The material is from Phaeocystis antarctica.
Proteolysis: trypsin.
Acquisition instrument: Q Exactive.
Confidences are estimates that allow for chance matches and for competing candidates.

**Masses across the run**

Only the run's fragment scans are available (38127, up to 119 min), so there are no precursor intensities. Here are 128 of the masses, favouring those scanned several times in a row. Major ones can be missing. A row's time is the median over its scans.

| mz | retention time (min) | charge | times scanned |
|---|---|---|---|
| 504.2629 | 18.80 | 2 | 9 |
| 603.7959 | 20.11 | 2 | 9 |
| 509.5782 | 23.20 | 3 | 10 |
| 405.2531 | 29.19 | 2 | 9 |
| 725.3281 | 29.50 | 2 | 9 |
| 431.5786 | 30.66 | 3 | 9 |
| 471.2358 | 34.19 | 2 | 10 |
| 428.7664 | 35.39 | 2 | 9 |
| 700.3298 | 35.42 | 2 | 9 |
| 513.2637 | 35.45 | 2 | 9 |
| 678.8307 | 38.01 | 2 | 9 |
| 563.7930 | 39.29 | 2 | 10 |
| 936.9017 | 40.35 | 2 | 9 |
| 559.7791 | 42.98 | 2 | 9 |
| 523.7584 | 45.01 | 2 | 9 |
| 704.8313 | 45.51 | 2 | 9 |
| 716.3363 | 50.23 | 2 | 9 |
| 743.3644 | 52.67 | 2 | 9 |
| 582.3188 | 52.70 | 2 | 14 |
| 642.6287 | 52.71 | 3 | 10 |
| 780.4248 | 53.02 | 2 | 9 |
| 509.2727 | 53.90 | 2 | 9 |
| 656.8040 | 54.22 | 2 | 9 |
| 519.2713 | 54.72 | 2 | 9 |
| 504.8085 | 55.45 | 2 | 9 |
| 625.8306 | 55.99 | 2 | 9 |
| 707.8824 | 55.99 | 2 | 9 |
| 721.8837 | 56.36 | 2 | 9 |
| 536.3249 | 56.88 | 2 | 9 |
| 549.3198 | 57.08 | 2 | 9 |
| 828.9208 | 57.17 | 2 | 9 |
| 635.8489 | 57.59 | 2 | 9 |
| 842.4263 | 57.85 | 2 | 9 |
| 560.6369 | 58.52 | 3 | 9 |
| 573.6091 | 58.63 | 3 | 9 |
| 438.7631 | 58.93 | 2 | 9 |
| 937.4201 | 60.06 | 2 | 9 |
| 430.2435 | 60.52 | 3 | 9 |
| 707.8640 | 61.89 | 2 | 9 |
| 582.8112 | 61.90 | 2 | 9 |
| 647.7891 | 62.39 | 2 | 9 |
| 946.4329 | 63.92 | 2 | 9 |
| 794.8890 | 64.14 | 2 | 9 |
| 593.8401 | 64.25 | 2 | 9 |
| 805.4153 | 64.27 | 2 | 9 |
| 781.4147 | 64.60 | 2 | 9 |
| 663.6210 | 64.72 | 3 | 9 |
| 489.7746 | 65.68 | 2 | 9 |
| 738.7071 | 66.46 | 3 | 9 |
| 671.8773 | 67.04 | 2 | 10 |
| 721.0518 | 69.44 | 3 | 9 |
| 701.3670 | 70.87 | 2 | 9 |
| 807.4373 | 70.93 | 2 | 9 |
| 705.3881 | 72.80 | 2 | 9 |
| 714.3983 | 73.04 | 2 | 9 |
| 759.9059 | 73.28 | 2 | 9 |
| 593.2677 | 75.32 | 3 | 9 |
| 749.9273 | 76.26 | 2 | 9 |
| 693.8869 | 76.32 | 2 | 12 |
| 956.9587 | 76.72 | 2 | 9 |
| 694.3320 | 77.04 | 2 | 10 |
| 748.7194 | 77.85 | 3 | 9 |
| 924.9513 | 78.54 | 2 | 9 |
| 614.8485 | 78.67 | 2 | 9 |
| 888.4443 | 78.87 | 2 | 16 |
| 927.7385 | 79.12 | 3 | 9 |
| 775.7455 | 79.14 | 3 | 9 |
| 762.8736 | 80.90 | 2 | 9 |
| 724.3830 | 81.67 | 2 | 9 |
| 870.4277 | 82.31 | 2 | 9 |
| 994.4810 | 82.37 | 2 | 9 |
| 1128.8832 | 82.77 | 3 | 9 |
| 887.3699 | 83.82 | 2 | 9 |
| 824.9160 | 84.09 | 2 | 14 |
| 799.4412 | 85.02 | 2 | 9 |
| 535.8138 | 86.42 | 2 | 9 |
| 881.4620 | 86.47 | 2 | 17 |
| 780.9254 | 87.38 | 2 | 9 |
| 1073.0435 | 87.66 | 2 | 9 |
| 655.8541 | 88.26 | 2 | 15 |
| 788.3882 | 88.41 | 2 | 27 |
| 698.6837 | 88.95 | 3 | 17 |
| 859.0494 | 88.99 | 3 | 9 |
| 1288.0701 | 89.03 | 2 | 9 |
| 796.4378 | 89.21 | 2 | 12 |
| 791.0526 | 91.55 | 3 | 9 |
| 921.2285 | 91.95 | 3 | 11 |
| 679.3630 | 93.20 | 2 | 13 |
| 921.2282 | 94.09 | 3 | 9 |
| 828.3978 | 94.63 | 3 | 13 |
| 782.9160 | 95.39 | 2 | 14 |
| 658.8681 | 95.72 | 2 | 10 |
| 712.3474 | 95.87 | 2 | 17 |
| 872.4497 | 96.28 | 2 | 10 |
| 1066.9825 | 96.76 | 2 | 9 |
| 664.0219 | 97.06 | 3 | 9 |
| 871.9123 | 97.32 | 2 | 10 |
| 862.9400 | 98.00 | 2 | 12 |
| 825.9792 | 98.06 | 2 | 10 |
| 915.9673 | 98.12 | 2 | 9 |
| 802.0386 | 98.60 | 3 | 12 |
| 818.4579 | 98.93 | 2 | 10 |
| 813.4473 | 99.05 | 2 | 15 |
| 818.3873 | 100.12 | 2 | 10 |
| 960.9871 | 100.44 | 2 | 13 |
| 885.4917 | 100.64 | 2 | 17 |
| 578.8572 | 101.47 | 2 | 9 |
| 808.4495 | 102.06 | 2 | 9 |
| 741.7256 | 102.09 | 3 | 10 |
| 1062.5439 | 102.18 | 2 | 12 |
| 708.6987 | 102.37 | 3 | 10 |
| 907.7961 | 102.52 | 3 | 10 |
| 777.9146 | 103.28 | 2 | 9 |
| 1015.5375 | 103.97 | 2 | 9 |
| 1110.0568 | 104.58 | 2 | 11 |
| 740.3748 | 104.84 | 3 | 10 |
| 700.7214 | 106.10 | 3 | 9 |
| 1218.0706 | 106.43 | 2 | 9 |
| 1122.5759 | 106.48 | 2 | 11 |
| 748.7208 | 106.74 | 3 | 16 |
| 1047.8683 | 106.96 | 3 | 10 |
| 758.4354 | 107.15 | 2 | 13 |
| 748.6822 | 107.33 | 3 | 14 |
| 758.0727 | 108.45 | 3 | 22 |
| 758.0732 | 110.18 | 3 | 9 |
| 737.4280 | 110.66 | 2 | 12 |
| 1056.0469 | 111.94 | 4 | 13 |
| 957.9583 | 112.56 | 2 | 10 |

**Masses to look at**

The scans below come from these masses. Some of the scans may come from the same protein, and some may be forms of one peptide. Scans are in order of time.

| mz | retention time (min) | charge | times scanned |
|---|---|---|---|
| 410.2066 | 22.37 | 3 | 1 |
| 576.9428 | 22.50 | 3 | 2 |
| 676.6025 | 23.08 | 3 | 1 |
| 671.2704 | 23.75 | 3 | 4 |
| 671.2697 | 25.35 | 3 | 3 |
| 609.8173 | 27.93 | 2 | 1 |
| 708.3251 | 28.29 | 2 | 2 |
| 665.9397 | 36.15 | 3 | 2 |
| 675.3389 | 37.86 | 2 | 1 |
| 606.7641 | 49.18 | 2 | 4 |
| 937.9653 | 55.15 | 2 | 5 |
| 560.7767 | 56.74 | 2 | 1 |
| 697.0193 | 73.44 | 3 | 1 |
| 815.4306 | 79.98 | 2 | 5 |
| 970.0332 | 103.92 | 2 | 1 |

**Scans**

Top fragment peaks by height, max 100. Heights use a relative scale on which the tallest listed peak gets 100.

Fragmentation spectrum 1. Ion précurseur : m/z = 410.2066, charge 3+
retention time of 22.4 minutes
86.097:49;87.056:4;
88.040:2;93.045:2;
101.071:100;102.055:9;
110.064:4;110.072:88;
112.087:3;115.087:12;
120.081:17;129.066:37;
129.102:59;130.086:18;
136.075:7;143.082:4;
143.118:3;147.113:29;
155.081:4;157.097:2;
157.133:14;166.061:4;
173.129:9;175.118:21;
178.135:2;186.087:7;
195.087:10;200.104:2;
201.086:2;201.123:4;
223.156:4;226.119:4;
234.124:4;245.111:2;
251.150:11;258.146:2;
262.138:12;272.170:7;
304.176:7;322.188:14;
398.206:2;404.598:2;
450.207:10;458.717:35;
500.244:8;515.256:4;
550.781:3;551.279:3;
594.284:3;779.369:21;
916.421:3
Marked peaks:
- immonium L/I, 86.10
- immonium D, 88.04
- a(2), 101.07
- immonium H, 110.07
- internal AA-CO, 115.09
- immonium F, 120.08
- b(2), 129.07
- y(1)-H2O, 129.10
- y(1)-NH3, 130.09
- internal AA, 143.08
- y(1), 147.11
- internal GQ, 186.09
- internal HG, 195.09
- b(3), 200.10
- internal LH-CO, 223.16
- y(2)-NH3, 245.11
- internal LH, 251.15
- y(2), 262.14
- internal ALH, 322.19
- y(8)-NH3^2+, 450.21
- y(8)^2+, 458.72
- y(9)^2+, 515.26
- y(10)^2+, 550.78
- y(10)^2+ M+1, 551.28
- y(5), 594.28
- y(7), 779.37
- y(8), 916.42
Top candidate: GAALHGQGQFDK
Estimated probability: 99%
Source protein: STI1 domain-containing protein (PANT1444_LOCUS3404, A0A7S0E4X2)

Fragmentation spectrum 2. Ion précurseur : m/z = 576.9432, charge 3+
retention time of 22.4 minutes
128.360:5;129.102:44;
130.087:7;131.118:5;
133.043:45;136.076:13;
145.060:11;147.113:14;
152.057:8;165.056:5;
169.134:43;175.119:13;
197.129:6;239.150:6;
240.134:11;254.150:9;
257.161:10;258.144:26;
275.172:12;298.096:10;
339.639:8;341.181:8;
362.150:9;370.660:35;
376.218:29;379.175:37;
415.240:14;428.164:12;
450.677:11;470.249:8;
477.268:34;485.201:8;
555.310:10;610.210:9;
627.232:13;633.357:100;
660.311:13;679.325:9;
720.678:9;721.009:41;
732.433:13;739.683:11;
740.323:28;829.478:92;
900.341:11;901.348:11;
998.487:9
Marked peaks:
- y(1)-H2O, 129.10
- y(1)-NH3, 130.09
- immonium C(cam), 133.04
- y(1), 147.11
- internal PV-CO, 169.13
- internal PV, 197.13
- internal PVG, 254.15
- y(2)-H2O, 257.16
- y(2)-NH3, 258.14
- y(2), 275.17
- internal C(cam)H, 298.10
- b(6)-NH3^2+, 362.15
- b(6)^2+, 370.66
- y(3), 376.22
- y(8)^2+, 415.24
- b(7)^2+, 450.68
- y(4), 477.27
- internal PVGVTT, 555.31
- y(6), 633.36
- y(7), 732.43
- b(6), 740.32
- y(8), 829.48
- b(7), 900.34
- b(7) M+1, 901.35
Top candidate: IC(cam)HTNNC(cam)PVGVTTQK
Estimated probability: 99%
Source protein: Glutamate synthase domain-containing protein (PANT1444_LOCUS3180, A0A7S0HEX5)

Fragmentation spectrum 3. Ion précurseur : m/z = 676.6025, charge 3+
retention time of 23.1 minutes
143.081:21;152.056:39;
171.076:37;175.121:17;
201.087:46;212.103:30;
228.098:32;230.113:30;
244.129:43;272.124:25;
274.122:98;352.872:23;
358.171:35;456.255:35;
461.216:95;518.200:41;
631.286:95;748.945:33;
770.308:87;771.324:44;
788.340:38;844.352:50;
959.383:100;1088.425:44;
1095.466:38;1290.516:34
Marked peaks:
- b(2), 274.12
- y(4), 456.26
- b(5), 631.29
Top candidate: IC(cam)TQQM(ox)AEDGC(cam)DM(ox)THAK
Estimated probability: 60%
Lower-ranked matches: other, probability 40%
Source protein: Uncharacterized protein (PANT1444_LOCUS16662, A0A6T7T9G6), if the peptide is right

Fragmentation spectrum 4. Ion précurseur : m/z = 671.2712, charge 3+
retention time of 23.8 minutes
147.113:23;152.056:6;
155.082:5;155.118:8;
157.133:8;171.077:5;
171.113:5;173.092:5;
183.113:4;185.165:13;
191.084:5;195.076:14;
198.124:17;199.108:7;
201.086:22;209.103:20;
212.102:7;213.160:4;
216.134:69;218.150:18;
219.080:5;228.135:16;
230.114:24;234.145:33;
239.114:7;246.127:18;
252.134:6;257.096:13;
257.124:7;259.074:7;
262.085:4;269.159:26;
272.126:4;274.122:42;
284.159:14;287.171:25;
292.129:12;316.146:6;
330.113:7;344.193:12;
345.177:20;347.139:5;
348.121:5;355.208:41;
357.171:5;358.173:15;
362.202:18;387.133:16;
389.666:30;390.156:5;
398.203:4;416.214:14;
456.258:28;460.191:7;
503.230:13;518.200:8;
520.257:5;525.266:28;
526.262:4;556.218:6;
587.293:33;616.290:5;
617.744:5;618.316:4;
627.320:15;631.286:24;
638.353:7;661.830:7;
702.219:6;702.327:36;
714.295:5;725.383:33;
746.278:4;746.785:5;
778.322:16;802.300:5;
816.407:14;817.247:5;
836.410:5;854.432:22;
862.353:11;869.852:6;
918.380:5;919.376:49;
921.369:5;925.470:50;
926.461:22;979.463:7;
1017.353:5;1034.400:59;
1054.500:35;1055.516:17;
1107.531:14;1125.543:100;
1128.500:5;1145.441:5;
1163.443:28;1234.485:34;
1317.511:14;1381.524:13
Marked peaks:
- y(1), 147.11
- y(2), 218.15
- a(2), 246.13
- b(2), 274.12
- internal M(ox)AE-H2O, 330.11
- internal QM(ox)A, 347.14
- internal M(ox)AE, 348.12
- y(3), 355.21
- internal TQQ, 358.17
- y(4), 456.26
- y(8)^2+, 460.19
- b(4), 503.23
- internal C(cam)TQQ, 518.20
- y(5), 587.29
- y(11)^2+, 617.74
- b(5), 631.29
- y(6), 702.33
- y(13)-H2O^2+, 746.28
- y(13)-NH3^2+, 746.79
- b(6), 778.32
- y(7), 862.35
- y(15)^2+, 869.85
- y(8), 919.38
- y(9), 1034.40
- y(10)-H2O, 1145.44
- y(10), 1163.44
- y(11), 1234.49
- y(12)-CH4SO, 1317.51
- y(12), 1381.52
Top candidate: IC(cam)TQQM(ox)AEDGC(cam)DMTHAK
Estimated probability: 99%
Source protein: Uncharacterized protein (PANT1444_LOCUS16662, A0A6T7T9G6)

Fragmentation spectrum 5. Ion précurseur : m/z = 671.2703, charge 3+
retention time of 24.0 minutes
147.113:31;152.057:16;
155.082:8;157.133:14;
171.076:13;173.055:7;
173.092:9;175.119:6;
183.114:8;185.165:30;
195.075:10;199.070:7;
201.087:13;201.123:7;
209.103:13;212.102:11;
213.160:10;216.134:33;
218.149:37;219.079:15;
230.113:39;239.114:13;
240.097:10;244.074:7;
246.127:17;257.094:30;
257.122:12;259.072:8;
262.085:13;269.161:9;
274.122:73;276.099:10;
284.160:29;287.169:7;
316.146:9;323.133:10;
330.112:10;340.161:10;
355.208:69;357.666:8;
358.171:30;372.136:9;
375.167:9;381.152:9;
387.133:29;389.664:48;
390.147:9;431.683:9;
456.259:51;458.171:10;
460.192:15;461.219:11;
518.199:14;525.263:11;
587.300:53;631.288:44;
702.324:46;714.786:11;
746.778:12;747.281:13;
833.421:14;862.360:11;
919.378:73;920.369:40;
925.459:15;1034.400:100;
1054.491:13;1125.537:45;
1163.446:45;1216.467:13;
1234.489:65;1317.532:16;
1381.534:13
The same precursor as scan 4 and at about the same time. Recurring here: scan 4's y(6), y(7), y(8), y(8)^2+, y(9), y(10), y(11) and y(12).
Marked peaks:
- y(1), 147.11
- internal DG, 173.06
- internal AE-CO, 173.09
- internal AE, 201.09
- y(2)-NH3, 201.12
- internal HA, 209.10
- internal TQ-H2O, 212.10
- y(2), 218.15
- internal M(ox)A, 219.08
- internal TQ, 230.11
- internal TH, 239.11
- internal C(cam)T-H2O, 244.07
- a(2), 246.13
- internal C(cam)T, 262.09
- b(2), 274.12
- internal QM(ox), 276.10
- internal TQQ-H2O, 340.16
- y(3), 355.21
- internal TQQ, 358.17
- internal C(cam)TQ-H2O, 372.14
- b(3), 375.17
- internal C(cam)TQ, 390.15
- y(7)^2+, 431.68
- y(4), 456.26
- y(8)^2+, 460.19
- y(5), 587.30
- b(5), 631.29
- y(6), 702.32
- y(13)-NH3^2+, 746.78
- y(13)-NH3^2+ M+1, 747.28
- y(7), 862.36
- y(8), 919.38
- y(9), 1034.40
- y(10), 1163.45
- y(11)-H2O, 1216.47
- y(11), 1234.49
- y(12), 1381.53
Top candidate: IC(cam)TQQM(ox)AEDGC(cam)DMTHAK
Estimated probability: 99%
Source protein: Uncharacterized protein (PANT1444_LOCUS16662, A0A6T7T9G6)

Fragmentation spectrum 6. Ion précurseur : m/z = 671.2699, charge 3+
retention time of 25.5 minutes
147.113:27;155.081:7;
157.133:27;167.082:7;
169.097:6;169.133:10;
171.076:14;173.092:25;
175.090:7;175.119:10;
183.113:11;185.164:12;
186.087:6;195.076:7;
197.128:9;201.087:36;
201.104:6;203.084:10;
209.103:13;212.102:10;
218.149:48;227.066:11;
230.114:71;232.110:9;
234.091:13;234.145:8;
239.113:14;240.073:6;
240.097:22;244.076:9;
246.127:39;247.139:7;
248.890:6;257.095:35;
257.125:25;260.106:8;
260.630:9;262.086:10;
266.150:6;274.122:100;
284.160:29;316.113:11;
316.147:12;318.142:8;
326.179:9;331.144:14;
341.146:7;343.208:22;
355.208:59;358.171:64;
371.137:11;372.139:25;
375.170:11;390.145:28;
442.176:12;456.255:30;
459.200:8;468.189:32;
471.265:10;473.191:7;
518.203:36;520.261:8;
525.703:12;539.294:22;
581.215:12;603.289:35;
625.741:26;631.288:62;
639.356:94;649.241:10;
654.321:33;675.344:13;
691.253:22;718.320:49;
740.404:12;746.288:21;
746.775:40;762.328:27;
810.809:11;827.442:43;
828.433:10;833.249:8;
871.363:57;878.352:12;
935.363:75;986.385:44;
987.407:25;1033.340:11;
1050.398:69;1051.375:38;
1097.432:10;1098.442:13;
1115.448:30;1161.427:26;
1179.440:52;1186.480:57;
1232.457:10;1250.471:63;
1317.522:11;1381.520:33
Same precursor as scan 5, but 2 min later. A modification may sit on another residue here, which would move the fragments between the two sites. Recurring here: that scan's b(2), b(3), b(5), y(1), y(2), y(3), y(4) and y(12).
Marked peaks:
- y(1), 147.11
- internal AE-CO, 173.09
- internal MA-CO, 175.09
- internal AE, 201.09
- internal MA, 203.08
- internal HA, 209.10
- internal TQ-H2O, 212.10
- y(2), 218.15
- internal TQ, 230.11
- internal QM-CO, 232.11
- internal C(cam)T-CO, 234.09
- internal TH, 239.11
- internal C(cam)T-H2O, 244.08
- a(2), 246.13
- internal QQ, 257.13
- internal QM, 260.11
- internal C(cam)T, 262.09
- b(2), 274.12
- internal AED, 316.11
- internal QMA, 331.14
- y(3), 355.21
- internal TQQ, 358.17
- b(3), 375.17
- internal C(cam)TQ, 390.15
- y(4), 456.26
- internal QQMA, 459.20
- y(8)^2+, 468.19
- internal C(cam)TQQ, 518.20
- y(9)^2+, 525.70
- y(5)-CH4SO, 539.29
- y(10)-H2O^2+, 581.22
- y(5), 603.29
- y(11)^2+, 625.74
- b(5), 631.29
- y(6)-CH4SO, 654.32
- y(12)^2+, 691.25
- y(6), 718.32
- y(13)-H2O^2+, 746.29
- y(13)-NH3^2+, 746.78
- b(6), 762.33
- y(14)-NH3^2+, 810.81
- y(7), 878.35
- y(8), 935.36
- y(9), 1050.40
- y(10)-CH4SO, 1115.45
- y(10)-H2O, 1161.43
- y(10), 1179.44
- y(11)-CH4SO, 1186.48
- y(11)-H2O, 1232.46
- y(11), 1250.47
- y(12)-CH4SO, 1317.52
- y(12), 1381.52
Top candidate: IC(cam)TQQMAEDGC(cam)DM(ox)THAK
Estimated probability: 99%
Source protein: Uncharacterized protein (PANT1444_LOCUS16662, A0A6T7T9G6)

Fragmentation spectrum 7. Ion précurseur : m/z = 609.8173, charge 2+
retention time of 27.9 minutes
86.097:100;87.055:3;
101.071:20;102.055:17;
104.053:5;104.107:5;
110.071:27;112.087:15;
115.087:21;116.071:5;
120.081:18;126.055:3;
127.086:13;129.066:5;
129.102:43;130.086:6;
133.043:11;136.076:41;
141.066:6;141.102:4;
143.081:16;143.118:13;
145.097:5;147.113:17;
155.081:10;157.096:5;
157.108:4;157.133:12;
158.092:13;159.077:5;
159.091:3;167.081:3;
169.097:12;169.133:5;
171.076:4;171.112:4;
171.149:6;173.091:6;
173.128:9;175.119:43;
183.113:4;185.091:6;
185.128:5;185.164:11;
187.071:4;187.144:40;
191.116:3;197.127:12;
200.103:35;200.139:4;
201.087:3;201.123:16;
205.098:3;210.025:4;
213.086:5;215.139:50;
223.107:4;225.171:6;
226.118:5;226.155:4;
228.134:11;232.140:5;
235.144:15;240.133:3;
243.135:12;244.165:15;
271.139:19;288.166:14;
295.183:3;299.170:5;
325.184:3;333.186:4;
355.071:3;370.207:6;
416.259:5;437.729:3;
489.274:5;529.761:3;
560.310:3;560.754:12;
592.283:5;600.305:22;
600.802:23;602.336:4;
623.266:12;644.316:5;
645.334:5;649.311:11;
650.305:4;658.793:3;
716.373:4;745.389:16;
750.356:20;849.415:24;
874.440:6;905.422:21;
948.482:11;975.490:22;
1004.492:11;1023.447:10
Marked peaks:
- immonium R-NH3, 112.09
- a(2), 115.09
- immonium C(cam), 133.04
- b(2), 143.08
- y(1)-H2O, 157.11
- y(1)-NH3, 158.09
- y(1), 175.12
- b(3), 200.10
- internal GAV, 228.13
- b(4), 271.14
- internal AGAV, 299.17
- y(3), 333.19
- b(5), 370.21
- y(5), 592.28
- precursor-H2O^2+, 600.80
- y(6), 649.31
- y(7), 750.36
- y(8), 849.42
- y(9), 948.48
Top candidate: AAGAVVTGVC(cam)SAR
Estimated probability: 99%
Source protein: Enoyl reductase (ER) domain-containing protein (PANT1444_LOCUS5009, A0A7S0HHA5)

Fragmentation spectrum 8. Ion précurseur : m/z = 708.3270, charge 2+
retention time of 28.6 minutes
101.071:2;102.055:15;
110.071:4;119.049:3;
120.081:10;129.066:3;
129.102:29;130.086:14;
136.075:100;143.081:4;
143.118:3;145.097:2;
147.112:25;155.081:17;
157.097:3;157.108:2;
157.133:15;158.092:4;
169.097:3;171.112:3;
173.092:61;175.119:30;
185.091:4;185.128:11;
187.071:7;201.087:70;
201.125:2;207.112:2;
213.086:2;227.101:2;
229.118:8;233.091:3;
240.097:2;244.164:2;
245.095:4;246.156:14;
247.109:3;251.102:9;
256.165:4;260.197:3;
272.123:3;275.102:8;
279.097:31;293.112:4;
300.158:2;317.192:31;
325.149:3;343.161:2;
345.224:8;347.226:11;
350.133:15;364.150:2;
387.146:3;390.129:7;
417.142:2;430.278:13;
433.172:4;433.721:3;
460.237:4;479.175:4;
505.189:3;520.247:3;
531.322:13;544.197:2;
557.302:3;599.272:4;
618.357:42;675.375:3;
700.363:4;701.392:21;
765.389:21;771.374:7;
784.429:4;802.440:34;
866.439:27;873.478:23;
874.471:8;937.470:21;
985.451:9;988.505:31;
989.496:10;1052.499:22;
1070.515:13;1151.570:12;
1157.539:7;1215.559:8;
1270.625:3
Marked peaks:
- immonium E, 102.06
- immonium Y, 136.08
- internal AA, 143.08
- y(1)-H2O, 157.11
- internal IA-CO, 157.13
- y(1)-NH3, 158.09
- a(2), 173.09
- y(1), 175.12
- internal IA, 185.13
- internal DA, 187.07
- b(2), 201.09
- y(2), 246.16
- internal YD-CO, 251.10
- internal IAA, 256.17
- internal EY-H2O, 275.10
- internal YD, 279.10
- internal EY, 293.11
- y(3), 317.19
- internal YDA, 350.13
- b(3), 364.15
- y(4), 430.28
- y(8)^2+, 433.72
- y(9)-H2O^2+, 460.24
- b(4), 479.18
- y(5), 531.32
- y(11)-H2O^2+, 599.27
- y(6), 618.36
- y(7)-CH4SO, 701.39
- y(7), 765.39
- y(8)-CH4SO, 802.44
- y(8), 866.44
- y(9)-CH4SO, 873.48
- y(9), 937.47
- y(10)-CH4SO, 988.51
- y(10), 1052.50
- y(11)-CH4SO, 1151.57
- y(11), 1215.56
Top candidate: AEYDATM(ox)STIAAR
Estimated probability: 99%
Source protein: Aspartate/glutamate/uridylate kinase domain-containing protein (PANT1444_LOCUS11974, A0A7S0EQS7)

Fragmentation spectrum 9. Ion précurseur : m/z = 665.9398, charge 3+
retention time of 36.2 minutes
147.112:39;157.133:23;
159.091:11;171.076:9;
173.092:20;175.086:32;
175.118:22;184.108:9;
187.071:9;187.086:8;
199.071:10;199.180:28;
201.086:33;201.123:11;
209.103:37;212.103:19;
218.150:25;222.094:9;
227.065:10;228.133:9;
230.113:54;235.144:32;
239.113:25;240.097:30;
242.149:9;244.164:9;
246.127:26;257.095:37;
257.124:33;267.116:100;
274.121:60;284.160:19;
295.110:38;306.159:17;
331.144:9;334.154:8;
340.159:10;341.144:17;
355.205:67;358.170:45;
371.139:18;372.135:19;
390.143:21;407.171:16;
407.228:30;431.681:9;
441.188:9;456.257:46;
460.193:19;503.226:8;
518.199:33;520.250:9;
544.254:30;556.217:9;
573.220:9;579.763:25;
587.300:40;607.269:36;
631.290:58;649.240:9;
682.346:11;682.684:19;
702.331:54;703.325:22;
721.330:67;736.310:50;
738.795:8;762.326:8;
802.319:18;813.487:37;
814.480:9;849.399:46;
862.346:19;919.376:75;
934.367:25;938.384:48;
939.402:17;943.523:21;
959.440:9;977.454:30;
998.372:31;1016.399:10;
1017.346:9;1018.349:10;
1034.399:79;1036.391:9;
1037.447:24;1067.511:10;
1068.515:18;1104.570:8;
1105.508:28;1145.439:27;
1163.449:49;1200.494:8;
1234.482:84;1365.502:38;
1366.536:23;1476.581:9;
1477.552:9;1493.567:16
Relative to scan 6, the neutral mass is about 15.99 Da lighter. The peaks in common include scan 6's b(2), b(5), b(6), y(1), y(2), y(3) and y(4). Moved by the same mass, divided by the ion's charge: that scan's y(5) to 587.30, y(6) to 702.33, y(7) to 862.35, y(8) to 919.38, y(8)^2+ to 460.19.
Marked peaks:
- y(1), 147.11
- y(2)-NH3, 201.12
- y(2), 218.15
- a(2), 246.13
- b(2), 274.12
- internal QMA, 331.14
- internal TQQ-H2O, 340.16
- y(3), 355.21
- internal TQQ, 358.17
- internal C(cam)TQ-H2O, 372.14
- internal C(cam)TQ, 390.14
- y(7)^2+, 431.68
- internal MTHA, 441.19
- y(4), 456.26
- y(8)^2+, 460.19
- b(4), 503.23
- internal C(cam)TQQ, 518.20
- y(10)-H2O^2+, 573.22
- y(5), 587.30
- b(5), 631.29
- y(6), 702.33
- y(13)-NH3^2+, 738.80
- b(6), 762.33
- y(14)-H2O^2+, 802.32
- y(7), 862.35
- y(8), 919.38
- y(9)-H2O, 1016.40
- y(9), 1034.40
- y(10)-H2O, 1145.44
- y(10), 1163.45
- y(11), 1234.48
- y(12), 1365.50
- y(13)-NH3, 1476.58
- y(13), 1493.57
Top candidate: IC(cam)TQQMAEDGC(cam)DMTHAK
Estimated probability: 99%
Source protein: Uncharacterized protein (PANT1444_LOCUS16662, A0A6T7T9G6)

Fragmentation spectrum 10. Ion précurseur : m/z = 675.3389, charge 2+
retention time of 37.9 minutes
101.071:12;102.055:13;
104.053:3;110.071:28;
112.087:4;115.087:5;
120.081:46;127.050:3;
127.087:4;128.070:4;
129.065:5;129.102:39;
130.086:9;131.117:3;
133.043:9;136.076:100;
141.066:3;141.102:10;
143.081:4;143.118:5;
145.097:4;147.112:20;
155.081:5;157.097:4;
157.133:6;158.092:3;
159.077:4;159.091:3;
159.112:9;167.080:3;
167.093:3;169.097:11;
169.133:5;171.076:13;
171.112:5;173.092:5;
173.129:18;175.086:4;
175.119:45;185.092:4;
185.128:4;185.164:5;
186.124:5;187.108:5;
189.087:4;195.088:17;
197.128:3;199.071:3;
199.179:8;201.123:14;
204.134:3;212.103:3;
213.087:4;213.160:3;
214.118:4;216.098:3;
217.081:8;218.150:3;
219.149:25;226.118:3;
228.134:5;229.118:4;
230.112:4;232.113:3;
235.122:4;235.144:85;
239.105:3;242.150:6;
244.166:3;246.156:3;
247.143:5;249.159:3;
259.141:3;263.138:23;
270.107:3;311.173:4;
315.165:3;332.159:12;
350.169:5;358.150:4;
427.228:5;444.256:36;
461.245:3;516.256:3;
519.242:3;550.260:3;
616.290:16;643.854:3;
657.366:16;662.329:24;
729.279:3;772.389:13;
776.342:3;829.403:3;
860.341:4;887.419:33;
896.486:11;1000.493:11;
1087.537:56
Marked peaks:
- immonium R-NH3, 112.09
- immonium Y, 136.08
- internal PA-CO, 141.10
- internal AT-CO, 145.10
- internal AT-H2O, 155.08
- y(1)-NH3, 158.09
- internal VS-CO, 159.11
- internal PA, 169.10
- internal VP-CO, 169.13
- internal AT, 173.09
- internal SI-CO, 173.13
- y(1), 175.12
- internal NV-CO, 186.12
- internal VS, 187.11
- internal VP, 197.13
- internal SI, 201.12
- internal NV, 214.12
- internal ID, 229.12
- a(2), 235.14
- y(2)-NH3, 259.14
- b(2), 263.14
- internal NVP, 311.17
- b(3)-H2O, 332.16
- b(3), 350.17
- y(4)-NH3, 427.23
- y(4), 444.26
- y(6), 657.37
- y(7), 772.39
- y(8), 887.42
- y(9), 1000.49
- y(10), 1087.54
Top candidate: YVSIDDNVPATR
Estimated probability: 99%
Source protein: Enoyl reductase (ER) domain-containing protein (PANT1444_LOCUS5009, A0A7S0HHA5)

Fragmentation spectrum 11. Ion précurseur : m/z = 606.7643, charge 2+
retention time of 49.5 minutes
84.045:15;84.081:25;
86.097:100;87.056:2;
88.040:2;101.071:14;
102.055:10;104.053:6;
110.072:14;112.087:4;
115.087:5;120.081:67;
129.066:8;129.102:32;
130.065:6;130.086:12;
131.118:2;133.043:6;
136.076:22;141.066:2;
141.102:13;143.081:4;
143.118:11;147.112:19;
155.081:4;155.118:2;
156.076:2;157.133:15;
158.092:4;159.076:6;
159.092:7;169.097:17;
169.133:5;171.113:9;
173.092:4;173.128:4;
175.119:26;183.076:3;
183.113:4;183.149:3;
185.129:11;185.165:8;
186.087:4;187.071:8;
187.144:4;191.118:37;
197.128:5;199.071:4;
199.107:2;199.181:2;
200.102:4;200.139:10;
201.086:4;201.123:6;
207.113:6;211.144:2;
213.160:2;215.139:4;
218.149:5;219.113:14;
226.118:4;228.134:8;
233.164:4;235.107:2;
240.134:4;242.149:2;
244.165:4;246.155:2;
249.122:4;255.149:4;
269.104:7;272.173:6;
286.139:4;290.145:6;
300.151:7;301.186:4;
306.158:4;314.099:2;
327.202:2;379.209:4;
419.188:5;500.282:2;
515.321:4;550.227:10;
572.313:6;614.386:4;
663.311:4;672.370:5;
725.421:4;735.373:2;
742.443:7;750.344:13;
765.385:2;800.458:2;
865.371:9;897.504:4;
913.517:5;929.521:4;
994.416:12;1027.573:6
Marked peaks:
- immonium E-H2O, 84.05
- immonium L/I, 86.10
- immonium D, 88.04
- immonium E, 102.06
- immonium M, 104.05
- immonium R-NH3, 112.09
- immonium F, 120.08
- y(1)-NH3, 158.09
- y(1), 175.12
- a(2), 191.12
- b(2), 219.11
- y(2), 290.15
- y(3), 419.19
- y(4), 550.23
- y(6), 750.34
- y(7), 865.37
- y(8), 994.42
Top candidate: AFEDSLMEDR
Estimated probability: 99%
Source protein: STI1 domain-containing protein (PANT1444_LOCUS3404, A0A7S0E4X2)

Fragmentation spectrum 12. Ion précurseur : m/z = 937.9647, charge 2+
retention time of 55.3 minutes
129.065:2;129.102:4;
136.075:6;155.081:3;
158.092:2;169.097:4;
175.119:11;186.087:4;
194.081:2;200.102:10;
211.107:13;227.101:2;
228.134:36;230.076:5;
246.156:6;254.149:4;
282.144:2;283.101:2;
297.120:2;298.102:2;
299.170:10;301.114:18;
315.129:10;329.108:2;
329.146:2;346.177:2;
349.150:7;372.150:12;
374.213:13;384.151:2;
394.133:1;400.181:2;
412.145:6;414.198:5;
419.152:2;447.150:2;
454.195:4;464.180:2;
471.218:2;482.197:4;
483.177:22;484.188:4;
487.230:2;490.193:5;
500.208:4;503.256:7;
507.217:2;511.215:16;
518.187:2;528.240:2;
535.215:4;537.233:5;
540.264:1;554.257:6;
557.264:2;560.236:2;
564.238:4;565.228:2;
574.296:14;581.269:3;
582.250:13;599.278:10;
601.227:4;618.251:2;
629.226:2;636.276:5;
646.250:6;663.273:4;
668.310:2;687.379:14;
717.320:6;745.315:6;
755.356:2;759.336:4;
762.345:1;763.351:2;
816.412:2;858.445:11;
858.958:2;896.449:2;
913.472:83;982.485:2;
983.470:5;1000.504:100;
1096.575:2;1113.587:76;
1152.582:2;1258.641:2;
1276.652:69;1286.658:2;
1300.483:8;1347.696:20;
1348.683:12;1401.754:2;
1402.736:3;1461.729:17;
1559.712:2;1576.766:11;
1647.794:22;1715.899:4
Marked peaks:
- immonium Y, 136.08
- y(1)-NH3, 158.09
- y(1), 175.12
- internal NA, 186.09
- internal QA, 200.10
- b(2)-NH3, 211.11
- internal PE, 227.10
- b(2), 228.13
- internal DN, 230.08
- y(2), 246.16
- b(3)-NH3, 282.14
- b(3), 299.17
- internal ADN, 301.11
- internal QAD, 315.13
- internal AEQ, 329.15
- internal NAY, 349.15
- internal ADNA, 372.15
- y(3), 374.21
- internal AEQA, 400.18
- b(4), 414.20
- internal DNAY, 464.18
- y(4), 503.26
- b(5)-NH3, 511.22
- b(5), 528.24
- internal PELAE, 540.26
- y(5)-NH3, 557.26
- y(5), 574.30
- b(6)-H2O, 581.27
- b(6)-NH3, 582.25
- b(6), 599.28
- y(6), 687.38
- b(7)-NH3, 745.32
- b(7), 762.35
- y(7), 816.41
- y(8)-NH3, 896.45
- y(8), 913.47
- y(9)-H2O, 982.49
- y(9)-NH3, 983.47
- y(9), 1000.50
- y(10), 1113.59
- y(11)-H2O, 1258.64
- y(11), 1276.65
- y(12), 1347.70
- y(13), 1461.73
- y(14), 1576.77
- y(15), 1647.79
Top candidate: VQADNAYLSPELAEQAR
Estimated probability: 99%
Source protein: STI1 domain-containing protein (PANT1444_LOCUS3404, A0A7S0E4X2)

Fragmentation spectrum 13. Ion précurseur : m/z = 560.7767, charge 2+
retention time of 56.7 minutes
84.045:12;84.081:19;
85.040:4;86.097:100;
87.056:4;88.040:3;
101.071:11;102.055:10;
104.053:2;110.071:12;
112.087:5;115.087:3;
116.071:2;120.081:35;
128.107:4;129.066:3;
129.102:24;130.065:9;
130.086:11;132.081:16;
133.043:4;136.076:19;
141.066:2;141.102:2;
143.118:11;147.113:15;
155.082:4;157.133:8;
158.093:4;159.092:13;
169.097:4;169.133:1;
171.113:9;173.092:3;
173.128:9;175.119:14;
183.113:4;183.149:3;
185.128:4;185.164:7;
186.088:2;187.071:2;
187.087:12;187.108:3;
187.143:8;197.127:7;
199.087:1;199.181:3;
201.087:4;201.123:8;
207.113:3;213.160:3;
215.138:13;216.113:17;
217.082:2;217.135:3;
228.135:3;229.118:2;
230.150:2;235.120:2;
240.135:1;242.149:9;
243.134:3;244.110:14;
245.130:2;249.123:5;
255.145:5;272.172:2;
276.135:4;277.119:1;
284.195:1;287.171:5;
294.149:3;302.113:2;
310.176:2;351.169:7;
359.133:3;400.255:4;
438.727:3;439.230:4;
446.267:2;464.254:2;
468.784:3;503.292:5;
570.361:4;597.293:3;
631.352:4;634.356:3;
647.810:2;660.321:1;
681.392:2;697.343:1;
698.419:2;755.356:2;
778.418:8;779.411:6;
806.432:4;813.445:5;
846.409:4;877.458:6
Marked peaks:
- immonium Q-NH3, 84.05
- immonium K-NH3, 84.08
- immonium L/I, 86.10
- immonium D, 88.04
- immonium Q, 101.07
- immonium M, 104.05
- y(1)-H2O, 129.10
- y(1)-NH3, 130.09
- y(1), 147.11
- immonium W, 159.09
- a(2), 216.11
- y(2)-CH4SO, 230.15
- b(2), 244.11
- y(2)-NH3, 277.12
- internal GLL, 284.20
- y(3)-CH4SO, 287.17
- y(2), 294.15
- y(3), 351.17
- b(3), 359.13
- y(4)-CH4SO, 400.26
- y(8)^2+, 439.23
- y(4), 464.25
- y(6)-CH4SO, 570.36
- y(6), 634.36
- y(7)-CH4SO, 698.42
- y(8)-CH4SO, 813.45
- y(8), 877.46
Top candidate: GWDQGLLGM(ox)K
Estimated probability: 99%
Source protein: peptidylprolyl isomerase (PANT1444_LOCUS9136, A0A7S0HK47)

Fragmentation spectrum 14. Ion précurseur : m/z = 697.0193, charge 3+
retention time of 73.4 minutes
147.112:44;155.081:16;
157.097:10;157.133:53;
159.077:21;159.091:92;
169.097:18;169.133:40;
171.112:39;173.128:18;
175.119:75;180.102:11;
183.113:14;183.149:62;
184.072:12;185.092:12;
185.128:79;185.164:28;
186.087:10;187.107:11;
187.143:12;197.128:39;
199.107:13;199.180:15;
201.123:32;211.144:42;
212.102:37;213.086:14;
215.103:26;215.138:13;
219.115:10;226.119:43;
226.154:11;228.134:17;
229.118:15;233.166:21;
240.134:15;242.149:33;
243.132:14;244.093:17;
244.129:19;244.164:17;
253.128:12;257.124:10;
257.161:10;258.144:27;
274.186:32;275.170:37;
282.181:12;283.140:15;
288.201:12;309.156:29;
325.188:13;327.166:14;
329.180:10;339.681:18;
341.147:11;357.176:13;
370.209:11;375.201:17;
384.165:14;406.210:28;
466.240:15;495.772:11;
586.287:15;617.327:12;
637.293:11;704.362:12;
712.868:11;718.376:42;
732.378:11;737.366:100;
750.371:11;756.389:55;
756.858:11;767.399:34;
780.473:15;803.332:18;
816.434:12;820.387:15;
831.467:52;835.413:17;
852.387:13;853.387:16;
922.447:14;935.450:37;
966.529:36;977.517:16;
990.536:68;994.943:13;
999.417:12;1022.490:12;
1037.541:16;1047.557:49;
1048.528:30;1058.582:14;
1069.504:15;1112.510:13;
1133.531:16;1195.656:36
Marked peaks:
- y(1), 147.11
- a(2), 157.13
- b(2), 185.13
- y(2)-H2O, 257.16
- y(2)-NH3, 258.14
- y(2), 275.17
- b(4), 370.21
- y(3), 406.21
- y(6), 737.37
- b(8)-NH3, 750.37
- b(8), 767.40
- y(7), 852.39
- y(8), 999.42
- y(9), 1112.51
Top candidate: IAANPQTAPLLM(ox)DPSFMQK
Estimated probability: 99%
Source protein: STI1 domain-containing protein (PANT1444_LOCUS3404, A0A7S0E4X2)

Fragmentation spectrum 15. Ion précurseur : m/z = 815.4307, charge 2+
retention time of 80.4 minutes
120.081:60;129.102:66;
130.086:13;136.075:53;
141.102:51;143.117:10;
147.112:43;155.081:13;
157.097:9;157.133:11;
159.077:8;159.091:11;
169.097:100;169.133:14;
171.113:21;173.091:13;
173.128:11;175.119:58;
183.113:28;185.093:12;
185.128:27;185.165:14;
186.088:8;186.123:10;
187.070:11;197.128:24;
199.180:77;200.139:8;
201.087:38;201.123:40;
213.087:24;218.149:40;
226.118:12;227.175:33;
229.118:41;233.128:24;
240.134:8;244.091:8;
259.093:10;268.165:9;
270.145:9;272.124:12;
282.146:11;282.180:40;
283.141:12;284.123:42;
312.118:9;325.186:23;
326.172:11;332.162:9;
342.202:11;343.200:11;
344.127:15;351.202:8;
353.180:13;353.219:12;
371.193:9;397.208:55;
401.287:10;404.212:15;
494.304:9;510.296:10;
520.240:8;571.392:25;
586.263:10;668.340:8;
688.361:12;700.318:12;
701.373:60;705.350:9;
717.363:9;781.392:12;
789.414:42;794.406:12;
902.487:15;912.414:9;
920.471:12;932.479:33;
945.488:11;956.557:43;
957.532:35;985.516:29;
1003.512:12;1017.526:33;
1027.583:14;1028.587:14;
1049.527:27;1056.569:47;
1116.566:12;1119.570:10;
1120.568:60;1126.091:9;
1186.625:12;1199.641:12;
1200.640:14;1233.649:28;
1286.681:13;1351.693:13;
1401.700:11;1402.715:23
Marked peaks:
- y(1)-H2O, 129.10
- y(1)-NH3, 130.09
- y(1), 147.11
- y(2)-H2O, 200.14
- a(2), 201.12
- y(2), 218.15
- b(2), 229.12
- internal PAL, 282.18
- internal DPA, 284.12
- b(3), 326.17
- internal LAM(ox), 332.16
- internal PALA, 353.22
- internal LADA, 371.19
- b(4), 397.21
- y(4), 404.21
- b(5), 510.30
- y(7), 688.36
- y(14)^2+, 701.37
- y(8), 789.41
- y(9), 902.49
- y(10), 1049.53
- y(11)-CH4SO, 1056.57
- y(11), 1120.57
- y(12), 1233.65
- y(13)-H2O, 1286.68
Top candidate: IDPALAM(ox)LTNGLADAK
Estimated probability: 99%
Source protein: STI1 domain-containing protein (PANT1444_LOCUS3404, A0A7S0E4X2)

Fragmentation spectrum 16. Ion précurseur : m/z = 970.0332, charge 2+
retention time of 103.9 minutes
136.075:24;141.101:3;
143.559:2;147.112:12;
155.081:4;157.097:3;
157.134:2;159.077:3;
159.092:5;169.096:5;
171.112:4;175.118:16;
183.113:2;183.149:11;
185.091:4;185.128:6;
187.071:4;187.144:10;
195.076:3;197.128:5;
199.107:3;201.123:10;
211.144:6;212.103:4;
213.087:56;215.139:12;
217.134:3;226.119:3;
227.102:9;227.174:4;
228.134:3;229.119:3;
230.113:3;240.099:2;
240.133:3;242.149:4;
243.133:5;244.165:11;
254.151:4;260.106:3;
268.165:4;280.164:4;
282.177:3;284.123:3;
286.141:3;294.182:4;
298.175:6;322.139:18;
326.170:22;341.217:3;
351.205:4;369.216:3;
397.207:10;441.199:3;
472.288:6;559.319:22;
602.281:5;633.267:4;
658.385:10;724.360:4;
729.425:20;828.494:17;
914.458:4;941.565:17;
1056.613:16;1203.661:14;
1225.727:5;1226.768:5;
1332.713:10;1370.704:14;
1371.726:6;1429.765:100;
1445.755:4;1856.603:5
Marked peaks:
- internal AP-CO, 141.10
- internal SP-CO, 157.10
- a(2), 157.13
- internal AP, 169.10
- internal VA, 171.11
- y(1), 175.12
- internal LS-H2O, 183.11
- internal LP-CO, 183.15
- internal SP, 185.09
- b(2), 185.13
- internal PE-CO, 199.11
- internal LS, 201.12
- internal LP, 211.14
- internal PD, 213.09
- internal PE, 227.10
- internal DL, 229.12
- internal SPL-H2O, 280.16
- b(3), 282.18
- internal APD, 284.12
- internal SPL, 298.18
- internal PDL, 326.17
- b(4), 397.21
- y(4), 472.29
- y(5), 559.32
- internal PEFDL, 602.28
- y(6), 658.39
- y(7), 729.43
- y(8), 828.49
- y(9), 941.57
- y(10), 1056.61
- y(11), 1203.66
- y(12), 1332.71
- y(13), 1429.77
Top candidate: LAPDLPEFDLVAVSPLSR
Estimated probability: 99%
Source protein: Uncharacterized protein (PANT1444_LOCUS5739, A0A7S0E9S5)

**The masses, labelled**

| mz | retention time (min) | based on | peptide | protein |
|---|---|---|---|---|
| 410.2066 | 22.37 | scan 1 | GAALHGQGQFDK | STI1 domain-containing protein (A0A7S0E4X2) |
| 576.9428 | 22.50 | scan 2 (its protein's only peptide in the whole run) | IC(cam)HTNNC(cam)PVGVTTQK | Glutamate synthase domain-containing protein (A0A7S0HEX5) (rests on one peptide) |
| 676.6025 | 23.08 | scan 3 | IC(cam)TQQM(ox)AEDGC(cam)DM(ox)THAK (uncertain) | Uncharacterized protein (A0A6T7T9G6), if the peptide is right |
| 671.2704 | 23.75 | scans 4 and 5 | IC(cam)TQQM(ox)AEDGC(cam)DMTHAK | Uncharacterized protein (A0A6T7T9G6) |
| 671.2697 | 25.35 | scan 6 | IC(cam)TQQMAEDGC(cam)DM(ox)THAK | Uncharacterized protein (A0A6T7T9G6) |
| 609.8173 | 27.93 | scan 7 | AAGAVVTGVC(cam)SAR | Enoyl reductase (ER) domain-containing protein (A0A7S0HHA5) |
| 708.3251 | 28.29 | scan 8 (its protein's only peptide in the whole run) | AEYDATM(ox)STIAAR | Aspartate/glutamate/uridylate kinase domain-containing protein (A0A7S0EQS7) (rests on one peptide) |
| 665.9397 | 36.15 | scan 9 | IC(cam)TQQMAEDGC(cam)DMTHAK | Uncharacterized protein (A0A6T7T9G6) |
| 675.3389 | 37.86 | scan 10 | YVSIDDNVPATR | Enoyl reductase (ER) domain-containing protein (A0A7S0HHA5) |
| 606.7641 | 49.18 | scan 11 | AFEDSLMEDR | STI1 domain-containing protein (A0A7S0E4X2) |
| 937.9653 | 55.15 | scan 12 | VQADNAYLSPELAEQAR | STI1 domain-containing protein (A0A7S0E4X2) |
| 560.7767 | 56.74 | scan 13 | GWDQGLLGM(ox)K | peptidylprolyl isomerase (A0A7S0HK47) |
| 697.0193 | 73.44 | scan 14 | IAANPQTAPLLM(ox)DPSFMQK | STI1 domain-containing protein (A0A7S0E4X2) |
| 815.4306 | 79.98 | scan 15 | IDPALAM(ox)LTNGLADAK | STI1 domain-containing protein (A0A7S0E4X2) |
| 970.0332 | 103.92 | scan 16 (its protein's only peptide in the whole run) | LAPDLPEFDLVAVSPLSR | Uncharacterized protein (A0A7S0E9S5) (rests on one peptide) |

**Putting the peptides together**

- Scans 1, 11, 12, 14 and 15: 5 peptides of STI1 domain-containing protein (PANT1444_LOCUS3404, A0A7S0E4X2). These scans cover residues 76-87, 98-113, 140-158, 332-341 and 358-374 of its 383 residues.
- Scans 7 and 10: 2 peptides of Enoyl reductase (ER) domain-containing protein (PANT1444_LOCUS5009, A0A7S0HHA5). These scans cover residues 199-211 and 268-279 of its 300 residues.